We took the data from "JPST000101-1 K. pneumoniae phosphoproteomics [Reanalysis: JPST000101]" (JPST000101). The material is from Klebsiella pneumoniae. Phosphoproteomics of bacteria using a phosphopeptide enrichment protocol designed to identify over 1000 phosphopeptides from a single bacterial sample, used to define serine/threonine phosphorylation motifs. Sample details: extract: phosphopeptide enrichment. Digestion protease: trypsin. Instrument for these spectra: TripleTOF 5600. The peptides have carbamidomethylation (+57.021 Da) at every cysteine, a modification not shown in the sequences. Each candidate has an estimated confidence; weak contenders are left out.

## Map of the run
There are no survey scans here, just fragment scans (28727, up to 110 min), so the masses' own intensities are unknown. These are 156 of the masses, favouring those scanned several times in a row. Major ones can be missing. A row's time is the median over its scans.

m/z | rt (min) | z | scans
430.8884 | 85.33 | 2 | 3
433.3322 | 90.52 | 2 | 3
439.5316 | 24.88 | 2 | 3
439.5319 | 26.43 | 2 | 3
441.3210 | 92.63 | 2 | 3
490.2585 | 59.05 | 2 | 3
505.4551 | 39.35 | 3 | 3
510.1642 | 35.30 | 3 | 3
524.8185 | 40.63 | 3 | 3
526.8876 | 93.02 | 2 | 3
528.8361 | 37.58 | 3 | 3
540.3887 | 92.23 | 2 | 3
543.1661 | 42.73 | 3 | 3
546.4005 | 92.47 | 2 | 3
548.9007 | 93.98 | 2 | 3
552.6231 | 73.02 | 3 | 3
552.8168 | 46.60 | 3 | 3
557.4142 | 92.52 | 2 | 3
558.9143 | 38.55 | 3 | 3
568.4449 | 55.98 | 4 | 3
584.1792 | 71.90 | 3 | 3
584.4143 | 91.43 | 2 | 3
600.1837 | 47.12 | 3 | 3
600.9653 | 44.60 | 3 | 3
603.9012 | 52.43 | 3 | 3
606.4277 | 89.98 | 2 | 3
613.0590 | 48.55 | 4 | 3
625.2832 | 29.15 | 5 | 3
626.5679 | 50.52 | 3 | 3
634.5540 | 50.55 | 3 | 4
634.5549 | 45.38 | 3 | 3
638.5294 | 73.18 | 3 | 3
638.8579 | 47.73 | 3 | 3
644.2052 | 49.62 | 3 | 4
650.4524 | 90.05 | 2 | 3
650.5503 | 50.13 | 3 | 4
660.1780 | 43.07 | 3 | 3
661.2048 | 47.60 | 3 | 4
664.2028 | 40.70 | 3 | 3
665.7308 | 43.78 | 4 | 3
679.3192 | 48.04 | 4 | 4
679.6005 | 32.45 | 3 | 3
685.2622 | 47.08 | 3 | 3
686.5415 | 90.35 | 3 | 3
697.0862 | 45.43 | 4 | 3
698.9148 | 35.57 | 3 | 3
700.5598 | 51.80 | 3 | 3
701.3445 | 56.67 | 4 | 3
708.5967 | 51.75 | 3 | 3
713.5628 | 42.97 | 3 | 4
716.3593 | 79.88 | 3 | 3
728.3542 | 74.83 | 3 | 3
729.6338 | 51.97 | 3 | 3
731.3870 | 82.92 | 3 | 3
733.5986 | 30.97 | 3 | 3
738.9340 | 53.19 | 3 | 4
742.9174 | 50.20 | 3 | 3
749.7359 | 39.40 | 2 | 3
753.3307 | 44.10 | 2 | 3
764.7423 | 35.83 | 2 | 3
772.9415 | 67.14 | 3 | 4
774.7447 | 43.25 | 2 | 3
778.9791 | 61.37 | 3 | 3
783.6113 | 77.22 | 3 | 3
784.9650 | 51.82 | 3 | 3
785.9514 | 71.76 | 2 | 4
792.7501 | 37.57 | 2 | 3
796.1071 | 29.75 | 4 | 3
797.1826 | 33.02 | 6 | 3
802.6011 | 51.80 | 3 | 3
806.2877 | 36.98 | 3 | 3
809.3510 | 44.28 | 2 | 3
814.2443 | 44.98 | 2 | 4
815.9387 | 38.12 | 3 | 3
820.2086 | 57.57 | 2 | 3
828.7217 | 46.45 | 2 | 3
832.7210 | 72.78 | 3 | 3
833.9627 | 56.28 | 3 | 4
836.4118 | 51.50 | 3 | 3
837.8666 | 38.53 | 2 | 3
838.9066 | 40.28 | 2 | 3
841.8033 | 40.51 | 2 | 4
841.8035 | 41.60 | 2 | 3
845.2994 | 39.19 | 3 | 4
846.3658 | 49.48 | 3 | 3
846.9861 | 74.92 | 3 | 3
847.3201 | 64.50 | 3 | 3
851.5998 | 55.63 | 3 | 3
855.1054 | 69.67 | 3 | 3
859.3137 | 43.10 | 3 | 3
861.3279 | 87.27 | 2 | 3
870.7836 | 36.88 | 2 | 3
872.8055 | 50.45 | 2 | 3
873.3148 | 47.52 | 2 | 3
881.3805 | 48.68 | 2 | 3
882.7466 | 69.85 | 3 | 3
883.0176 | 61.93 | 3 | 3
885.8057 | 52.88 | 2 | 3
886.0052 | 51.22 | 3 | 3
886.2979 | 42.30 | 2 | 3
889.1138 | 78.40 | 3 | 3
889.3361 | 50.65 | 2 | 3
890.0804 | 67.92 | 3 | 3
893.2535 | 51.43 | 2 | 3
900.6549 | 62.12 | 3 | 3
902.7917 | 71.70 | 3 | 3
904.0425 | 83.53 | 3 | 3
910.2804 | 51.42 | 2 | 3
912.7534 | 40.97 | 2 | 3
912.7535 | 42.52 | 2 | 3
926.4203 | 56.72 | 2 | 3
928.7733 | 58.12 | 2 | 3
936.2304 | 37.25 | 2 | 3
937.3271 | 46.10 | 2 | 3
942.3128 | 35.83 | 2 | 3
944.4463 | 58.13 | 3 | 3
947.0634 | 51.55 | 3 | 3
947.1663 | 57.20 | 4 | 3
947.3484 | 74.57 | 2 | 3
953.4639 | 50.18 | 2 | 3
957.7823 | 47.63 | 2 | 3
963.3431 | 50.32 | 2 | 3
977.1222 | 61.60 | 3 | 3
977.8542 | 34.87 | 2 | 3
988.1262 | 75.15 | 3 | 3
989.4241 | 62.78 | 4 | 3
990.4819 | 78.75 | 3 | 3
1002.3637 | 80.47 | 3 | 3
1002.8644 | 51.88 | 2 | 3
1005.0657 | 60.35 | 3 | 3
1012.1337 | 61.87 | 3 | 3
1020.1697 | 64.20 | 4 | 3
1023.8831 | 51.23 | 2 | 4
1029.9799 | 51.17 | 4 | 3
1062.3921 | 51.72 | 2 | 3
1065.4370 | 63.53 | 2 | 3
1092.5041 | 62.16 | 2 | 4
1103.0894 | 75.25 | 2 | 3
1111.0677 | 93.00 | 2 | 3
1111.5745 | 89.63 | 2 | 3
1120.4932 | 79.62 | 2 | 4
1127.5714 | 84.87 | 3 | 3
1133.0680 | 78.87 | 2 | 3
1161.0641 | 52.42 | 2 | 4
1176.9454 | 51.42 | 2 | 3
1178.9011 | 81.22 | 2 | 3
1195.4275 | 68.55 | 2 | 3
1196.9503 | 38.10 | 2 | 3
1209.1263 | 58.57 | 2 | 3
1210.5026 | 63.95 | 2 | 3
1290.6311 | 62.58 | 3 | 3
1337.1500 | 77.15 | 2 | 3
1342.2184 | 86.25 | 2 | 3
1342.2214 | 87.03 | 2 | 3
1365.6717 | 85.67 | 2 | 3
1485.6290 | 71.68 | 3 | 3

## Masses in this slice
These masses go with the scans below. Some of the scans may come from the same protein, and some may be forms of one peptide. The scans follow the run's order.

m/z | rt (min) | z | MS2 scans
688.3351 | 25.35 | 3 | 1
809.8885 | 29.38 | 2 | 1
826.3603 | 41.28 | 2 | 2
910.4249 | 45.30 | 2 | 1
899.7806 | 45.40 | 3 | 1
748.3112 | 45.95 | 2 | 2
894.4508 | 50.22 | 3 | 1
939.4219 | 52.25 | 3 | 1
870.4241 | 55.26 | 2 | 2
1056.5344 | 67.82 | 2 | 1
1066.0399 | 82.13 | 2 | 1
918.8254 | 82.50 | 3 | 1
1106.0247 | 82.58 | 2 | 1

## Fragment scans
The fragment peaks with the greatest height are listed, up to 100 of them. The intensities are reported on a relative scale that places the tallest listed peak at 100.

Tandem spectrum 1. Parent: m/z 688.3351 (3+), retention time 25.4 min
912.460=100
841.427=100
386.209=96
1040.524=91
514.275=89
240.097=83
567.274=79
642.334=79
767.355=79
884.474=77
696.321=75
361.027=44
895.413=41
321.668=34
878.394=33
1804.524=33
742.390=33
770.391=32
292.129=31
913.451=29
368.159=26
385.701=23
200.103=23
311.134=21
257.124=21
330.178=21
Interpreted peaks:
y(4) 567.274
y(5) +E 696.321
y(6) +A 767.355
y(7) +Q 895.413
b(3) +RTQ 386.209
b(4) +Q 514.275
b(5) +Q 642.334
b(5)^2 321.668
b(6) +Q 770.391
b(6)^2 385.701
b(7) +A 841.427
b(8) +A 912.460
b(9) +Q 1040.524
y(7)-NH3 878.394
a(6) 742.390
a(8) 884.474
internal-QA 200.103
internal-QQ 257.124
internal-YQ 292.129
Best match: RTQQQQAAQQQAEYQEK (99%)
From: DNA-binding protein H-NS-like N-terminal domain-containing protein (IE978_05000, A0A927E2C2)

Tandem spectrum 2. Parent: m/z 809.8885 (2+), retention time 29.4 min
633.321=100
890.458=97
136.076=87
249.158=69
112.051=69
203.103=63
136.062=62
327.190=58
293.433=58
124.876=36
Interpreted peaks:
y(5) 633.321
y(8) +SAV 890.458
a(2) 203.103
Best match: TEQQNQSAVVEETR (60%)
From: Uroporphyrinogen-III C-methyltransferase (ETE60_21850, A0A483L3N4), if the peptide is right

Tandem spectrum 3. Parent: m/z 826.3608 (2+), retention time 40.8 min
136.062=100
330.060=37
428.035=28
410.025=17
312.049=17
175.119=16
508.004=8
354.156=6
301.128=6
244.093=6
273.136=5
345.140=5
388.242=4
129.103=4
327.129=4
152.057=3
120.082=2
Interpreted peaks:
y(1) +R 175.119
y(3) +GR 388.242
b(2) +DQ 244.093
b(3) +T 345.140
b(3)-H2O 327.129
immonium F 120.082
Best match: DQTFPCDLDGDGRR (90%)
From: Alpha,alpha-phosphotrehalase (treA_3, A0A2X3FNY1)

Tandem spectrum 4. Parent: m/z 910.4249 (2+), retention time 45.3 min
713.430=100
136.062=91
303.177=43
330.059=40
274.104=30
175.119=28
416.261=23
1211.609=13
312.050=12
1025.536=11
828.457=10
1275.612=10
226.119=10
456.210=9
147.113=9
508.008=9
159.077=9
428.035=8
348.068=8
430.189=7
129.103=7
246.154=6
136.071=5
Interpreted peaks:
y(1) +R 175.119
y(2) +A 246.154
y(3) +G 303.177
y(4) +I 416.261
y(7) +PSL 713.430
y(8) +D 828.457
b(2) +SA 159.077
b(3) +D 274.104
y(10)-CH4SO 1025.536
y(12)-CH4SO 1211.609
Best match: SADASLADM[+15.9949]NDPSLIGAR (99%)
From: Uroporphyrinogen-III C-methyltransferase (ETE60_21850, A0A483L3N4)

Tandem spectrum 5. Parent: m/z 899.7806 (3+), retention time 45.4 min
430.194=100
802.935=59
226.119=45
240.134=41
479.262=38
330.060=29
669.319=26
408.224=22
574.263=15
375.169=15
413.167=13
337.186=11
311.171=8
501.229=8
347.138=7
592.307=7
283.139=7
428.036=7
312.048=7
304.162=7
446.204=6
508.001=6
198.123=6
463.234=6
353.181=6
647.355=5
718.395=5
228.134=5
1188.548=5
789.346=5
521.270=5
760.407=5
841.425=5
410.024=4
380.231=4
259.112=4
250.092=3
Interpreted peaks:
y(4) 430.194
y(5) +A 501.229
y(7) +PA 669.319
b(2) +NL 228.134
b(3) +M[+15.9949] 375.169
b(4) +A 446.204
b(5) +Q 574.263
b(8) +PAV 841.425
y(4)-NH3 413.167
b(3)-CH4SO 311.171
internal-GAP 226.119
internal-APA 240.134
internal-PQG 283.139
internal-PAPA 337.186
internal-M[+15.9949]AQ 347.138
internal-APSP 353.181
internal-PAPAA 408.224
internal-PAAPAA 479.262
internal-PSPAPA 521.270
Best match: NLM[+15.9949]AQPAVTAGGAPSPAPAAPAAPAAPQGE (90%)
From: Uroporphyrinogen-III C-methyltransferase (ETE60_21850, A0A483L3N4)

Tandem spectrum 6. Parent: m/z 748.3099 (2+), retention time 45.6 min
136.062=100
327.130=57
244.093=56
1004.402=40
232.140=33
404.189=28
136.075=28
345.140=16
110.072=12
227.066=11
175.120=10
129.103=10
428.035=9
Against scan 3, the neutral mass is about 156.10 Da lighter. The peaks in common include that scan's b(2), b(3) and y(1). Shifted by that mass: that scan's y(3) to 232.140 (y(2) here).
Interpreted peaks:
y(1) +R 175.120
y(2) +G 232.140
y(4) +GD 404.189
y(9) 1004.402
b(2) +DQ 244.093
b(3) +T 345.140
b(2)-NH3 227.066
b(3)-H2O 327.130
Best match: DQTFPCDLDGDGR (99%)
From: Alpha,alpha-phosphotrehalase (treA_3, A0A2X3FNY1)

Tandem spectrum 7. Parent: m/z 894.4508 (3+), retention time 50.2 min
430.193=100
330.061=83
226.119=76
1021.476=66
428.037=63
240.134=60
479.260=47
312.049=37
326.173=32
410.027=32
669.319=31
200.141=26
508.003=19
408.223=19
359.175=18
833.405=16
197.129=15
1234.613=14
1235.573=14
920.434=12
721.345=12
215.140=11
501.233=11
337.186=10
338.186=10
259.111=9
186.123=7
Against scan 5, this peptide measures about 15.99 Da lighter. Shared peaks include scan 5's y(4), y(5) and y(7). Shifted by that mass: that scan's b(3) to 359.175.
Interpreted peaks:
y(4) 430.193
y(5) +A 501.233
y(7) +PA 669.319
b(3) +NLM 359.175
a(2) 200.141
internal-GAP 226.119
internal-APA 240.134
internal-PAPA 337.186
internal-PAPAA 408.223
internal-PAAPAA 479.260
Best match: NLMAQPAVTAGGAPSPAPAAPAAPAAPQGE (60%)
From: Uroporphyrinogen-III C-methyltransferase (ETE60_21850, A0A483L3N4), if the peptide is right

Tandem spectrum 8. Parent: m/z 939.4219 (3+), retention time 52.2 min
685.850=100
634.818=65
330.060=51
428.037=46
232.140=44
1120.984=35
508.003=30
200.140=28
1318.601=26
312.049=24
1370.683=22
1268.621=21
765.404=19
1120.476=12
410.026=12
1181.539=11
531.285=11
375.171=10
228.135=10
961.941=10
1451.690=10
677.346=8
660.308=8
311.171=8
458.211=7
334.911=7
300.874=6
Interpreted peaks:
y(2) +GR 232.140
y(5) +ALD 531.285
y(10) 1181.539
y(11) +H 1318.601
y(17)^2 961.941
b(2) +NL 228.135
b(3) +M[+15.9949] 375.171
b(3)-CH4SO 311.171
b(4)-H2O 458.211
a(2) 200.140
Best match: NLM[+15.9949]TVGEMSSTSLEHCQQYAALDGR with an M+2 precursor (90%)
From: Alpha,alpha-phosphotrehalase (treA_3, A0A2X3FNY1)

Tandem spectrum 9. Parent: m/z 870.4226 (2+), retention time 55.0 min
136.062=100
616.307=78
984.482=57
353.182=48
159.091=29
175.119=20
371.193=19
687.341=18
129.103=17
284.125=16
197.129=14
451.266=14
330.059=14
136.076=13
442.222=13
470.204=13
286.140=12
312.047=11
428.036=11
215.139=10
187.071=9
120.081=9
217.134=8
Interpreted peaks:
y(5) 616.307
y(6) +A 687.341
y(9) +PAE 984.482
b(3) +ELQ 371.193
b(4) +A 442.222
y(1)-H2O 129.103
b(3)-H2O 353.182
a(2) 215.139
internal-GE 187.071
internal-PGE 284.125
internal-PGEW 470.204
immonium W 159.091
Best match: ELQAWQPAEAPGEWK (90%)
From: Alpha,alpha-phosphotrehalase (treA_3, A0A2X3FNY1)

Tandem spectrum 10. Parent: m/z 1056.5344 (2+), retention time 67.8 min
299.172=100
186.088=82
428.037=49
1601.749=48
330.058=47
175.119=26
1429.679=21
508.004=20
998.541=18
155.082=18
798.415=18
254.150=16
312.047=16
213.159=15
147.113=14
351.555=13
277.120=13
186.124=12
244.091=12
Interpreted peaks:
y(1) +R 175.119
y(6) 798.415
y(8) +SI 998.541
y(14) 1601.749
b(2) +AN 186.088
b(3) +I 299.172
internal-IV 213.159
internal-NE 244.091
internal-EF 277.120
Best match: ANIVIGDNESTSIAEFIYR (90%)
From: Phosphatase (yhaX, A0A332UH65)

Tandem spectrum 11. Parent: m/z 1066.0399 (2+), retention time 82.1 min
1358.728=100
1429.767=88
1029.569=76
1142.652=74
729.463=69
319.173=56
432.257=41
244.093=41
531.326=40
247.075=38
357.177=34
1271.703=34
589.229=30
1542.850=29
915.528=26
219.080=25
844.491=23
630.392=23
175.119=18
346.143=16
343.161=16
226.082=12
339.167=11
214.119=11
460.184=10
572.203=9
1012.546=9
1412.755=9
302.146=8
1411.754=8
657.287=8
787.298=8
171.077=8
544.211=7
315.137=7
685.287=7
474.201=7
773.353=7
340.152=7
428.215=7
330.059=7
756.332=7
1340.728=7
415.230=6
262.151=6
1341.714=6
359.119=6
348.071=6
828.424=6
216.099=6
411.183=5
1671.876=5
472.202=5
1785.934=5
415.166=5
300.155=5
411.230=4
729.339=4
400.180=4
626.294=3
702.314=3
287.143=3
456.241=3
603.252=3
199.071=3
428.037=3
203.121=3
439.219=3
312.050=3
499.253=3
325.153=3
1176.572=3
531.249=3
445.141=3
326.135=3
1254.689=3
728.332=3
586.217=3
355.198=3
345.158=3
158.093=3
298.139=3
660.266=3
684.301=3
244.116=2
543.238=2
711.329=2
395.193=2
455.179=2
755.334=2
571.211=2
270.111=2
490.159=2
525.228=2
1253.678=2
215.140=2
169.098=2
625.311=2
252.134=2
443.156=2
Interpreted peaks:
y(1) +R 175.119
y(2) +S 262.151
y(3) +G 319.173
y(4) +I 432.257
y(5) +V 531.326
y(6) +V 630.392
y(7) +V 729.463
y(8) +D 844.491
y(9) +A 915.528
y(10) +N 1029.569
y(11) +I 1142.652
y(12) +E 1271.703
y(13) +S 1358.728
y(14) +A 1429.767
y(15) +L 1542.850
y(17) +NE 1785.934
b(2) +DM 247.075
b(3) +V 346.143
b(4) +N 460.184
b(5) +E 589.229
b(6) +L 702.314
b(7) +A 773.353
y(1)-NH3 158.093
y(3)-NH3 302.146
y(4)-NH3 415.230
y(10)-NH3 1012.546
y(12)-H2O 1253.678
y(13)-H2O 1340.728
y(13)-NH3 1341.714
y(14)-H2O 1411.754
b(4)-NH3 443.156
b(5)-NH3 572.203
b(6)-H2O 684.301
b(6)-NH3 685.287
b(7)-H2O 755.334
a(2) 219.080
internal-VN 214.119
internal-NE-CO 216.099
internal-NE-H2O 226.082
internal-NE 244.093
internal-VNE-H2O 325.153
internal-NEL-H2O 339.167
internal-VNE 343.161
internal-MVN 345.158
internal-NEL 357.177
internal-NELA 428.215
internal-MVNE 474.201
y(12)-H2O isotope 1254.689
y(14)-H2O isotope 1412.755
Best match: DMVNELASEINADVVVIGSR (99%)
From: Universal stress protein G (uspG, A0A0V9IU63)

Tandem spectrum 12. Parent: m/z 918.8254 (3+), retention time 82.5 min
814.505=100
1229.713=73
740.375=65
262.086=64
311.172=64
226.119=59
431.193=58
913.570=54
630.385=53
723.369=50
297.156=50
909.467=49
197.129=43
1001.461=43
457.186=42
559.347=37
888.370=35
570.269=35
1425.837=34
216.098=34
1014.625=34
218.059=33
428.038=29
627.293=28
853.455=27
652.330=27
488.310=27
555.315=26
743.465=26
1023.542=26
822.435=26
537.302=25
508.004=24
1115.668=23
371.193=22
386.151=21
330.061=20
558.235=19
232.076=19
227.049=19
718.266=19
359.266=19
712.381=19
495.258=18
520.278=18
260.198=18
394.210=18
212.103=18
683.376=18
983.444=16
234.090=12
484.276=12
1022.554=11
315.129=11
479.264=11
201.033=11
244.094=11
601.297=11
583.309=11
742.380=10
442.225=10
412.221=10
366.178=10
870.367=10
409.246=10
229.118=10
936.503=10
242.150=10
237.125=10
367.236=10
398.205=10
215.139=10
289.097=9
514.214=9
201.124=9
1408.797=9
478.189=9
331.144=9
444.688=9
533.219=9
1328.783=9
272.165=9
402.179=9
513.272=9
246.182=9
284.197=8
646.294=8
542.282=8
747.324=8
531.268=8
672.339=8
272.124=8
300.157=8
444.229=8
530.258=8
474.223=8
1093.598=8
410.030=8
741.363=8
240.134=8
Interpreted peaks:
y(2) +LK 260.198
y(3) +V 359.266
y(4) +E 488.310
y(5) +A 559.347
y(6) +A 630.385
y(7) +I 743.465
y(8) +A 814.505
y(9) +V 913.570
y(10) +T 1014.625
y(11) +T 1115.668
y(12) +N 1229.713
y(13) +V 1328.783
y(14) +P 1425.837
b(2) +TC 262.086
b(5) +PQA 558.235
b(6) +C 718.266
b(8) +IG 888.370
b(9) +I 1001.461
y(14)-NH3 1408.797
b(8)-H2O 870.367
b(9)-H2O 983.444
a(2) 234.090
a(3) 331.144
internal-AAE 272.124
internal-IGI 284.197
internal-PQA 297.156
internal-AEV 300.157
internal-NPV 311.172
internal-AAEV 371.193
internal-ACIG 402.179
internal-TNPV 412.221
internal-CIGI 444.229
internal-CPQA 457.186
internal-PVNTT 513.272
internal-PQACI 570.269
internal-PQACIG 627.293
Best match: TCPQACIGIITNPVNTTVAIAAEVLK (99%)
From: Malate dehydrogenase (mdh, A6TEQ3)
Probable co-eluting peptide: GCPAFDVAAACAGFTYALSVADQYVK/3 at m/z 918.10, with b(2) 218.059, y(2) 246.182, b(4) 386.151, y(3) 409.246, b(5) 533.219, y(4) 537.302, y(5) 652.330, y(6) 723.369, y(7) 822.435, y(8) 909.467, y(9) 1022.554, y(10) 1093.598

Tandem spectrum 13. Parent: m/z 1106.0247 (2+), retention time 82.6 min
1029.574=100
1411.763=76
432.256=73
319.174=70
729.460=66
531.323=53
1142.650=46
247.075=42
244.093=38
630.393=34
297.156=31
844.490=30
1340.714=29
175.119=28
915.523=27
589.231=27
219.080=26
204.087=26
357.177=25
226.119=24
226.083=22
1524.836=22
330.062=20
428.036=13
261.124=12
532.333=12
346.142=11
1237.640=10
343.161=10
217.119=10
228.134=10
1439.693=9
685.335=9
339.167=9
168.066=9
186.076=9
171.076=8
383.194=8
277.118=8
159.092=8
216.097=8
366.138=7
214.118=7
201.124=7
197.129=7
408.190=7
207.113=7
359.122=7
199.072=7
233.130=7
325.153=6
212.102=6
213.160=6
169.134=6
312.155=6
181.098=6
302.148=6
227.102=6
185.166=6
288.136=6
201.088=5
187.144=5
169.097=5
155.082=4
Relative to scan 11, this peptide measures about 79.97 Da heavier. Recurring here: that scan's y(4), y(5), y(6), y(7), y(8), y(9), y(10) and y(11).
Interpreted peaks:
y(1) +R 175.119
y(3) +GS 319.174
y(4) +I 432.256
y(5) +V 531.323
y(6) +V 630.393
y(7) +V 729.460
y(8) +D 844.490
y(9) +A 915.523
y(10) +N 1029.574
y(11) +I 1142.650
b(2) +DM 247.075
b(3) +V 346.142
b(5) +NE 589.231
y(3)-NH3 302.148
y(13)-H3PO4 1340.714
y(14)-H3PO4 1411.763
y(15)-H3PO4 1524.836
a(2) 219.080
internal-VI-CO 185.166
internal-VI 213.160
internal-VN 214.118
internal-NE-CO 216.097
internal-NE-H2O 226.083
internal-IN 228.134
internal-NE 244.093
internal-VNE-H2O 325.153
internal-NEL-H2O 339.167
internal-VNE 343.161
internal-NEL 357.177
Best match: DMVNELAS[+79.9663]EINADVVVIGSR (99%)
From: Universal stress protein G (uspG, A0A0V9IU63)

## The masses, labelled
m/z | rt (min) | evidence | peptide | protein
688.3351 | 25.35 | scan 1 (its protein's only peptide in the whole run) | RTQQQQAAQQQAEYQEK | DNA-binding protein H-NS-like N-terminal domain-containing protein (A0A927E2C2) (rests on one peptide)
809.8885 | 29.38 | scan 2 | TEQQNQSAVVEETR (uncertain) | Uroporphyrinogen-III C-methyltransferase (A0A483L3N4), if the peptide is right
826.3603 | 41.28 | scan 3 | DQTFPCDLDGDGRR | Alpha,alpha-phosphotrehalase (A0A2X3FNY1)
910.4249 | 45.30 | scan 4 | SADASLADM[+15.9949]NDPSLIGAR | Uroporphyrinogen-III C-methyltransferase (A0A483L3N4)
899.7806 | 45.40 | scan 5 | NLM[+15.9949]AQPAVTAGGAPSPAPAAPAAPAAPQGE | Uroporphyrinogen-III C-methyltransferase (A0A483L3N4)
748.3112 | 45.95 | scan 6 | DQTFPCDLDGDGR | Alpha,alpha-phosphotrehalase (A0A2X3FNY1)
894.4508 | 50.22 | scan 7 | NLMAQPAVTAGGAPSPAPAAPAAPAAPQGE (uncertain) | Uroporphyrinogen-III C-methyltransferase (A0A483L3N4), if the peptide is right
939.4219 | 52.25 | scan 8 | NLM[+15.9949]TVGEMSSTSLEHCQQYAALDGR with an M+2 precursor | Alpha,alpha-phosphotrehalase (A0A2X3FNY1)
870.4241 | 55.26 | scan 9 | ELQAWQPAEAPGEWK | Alpha,alpha-phosphotrehalase (A0A2X3FNY1)
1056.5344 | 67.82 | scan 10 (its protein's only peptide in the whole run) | ANIVIGDNESTSIAEFIYR | yhaX (rests on one peptide)
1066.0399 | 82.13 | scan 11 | DMVNELASEINADVVVIGSR | uspG
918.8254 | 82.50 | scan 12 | TCPQACIGIITNPVNTTVAIAAEVLK | mdh
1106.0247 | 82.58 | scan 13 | DMVNELAS[+79.9663]EINADVVVIGSR | uspG

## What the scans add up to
- Scans 3, 6, 8 and 9: 4 peptides of Alpha,alpha-phosphotrehalase (treA_3, A0A2X3FNY1). These scans cover residues 218-231, 255-279 and 518-532 of its 561 residues.
- Scans 4 and 5: 2 peptides of Uroporphyrinogen-III C-methyltransferase (ETE60_21850, A0A483L3N4). These scans cover residues 165-182 and 364-393 of its 393 residues. Scans 2 and 7 may belong here too.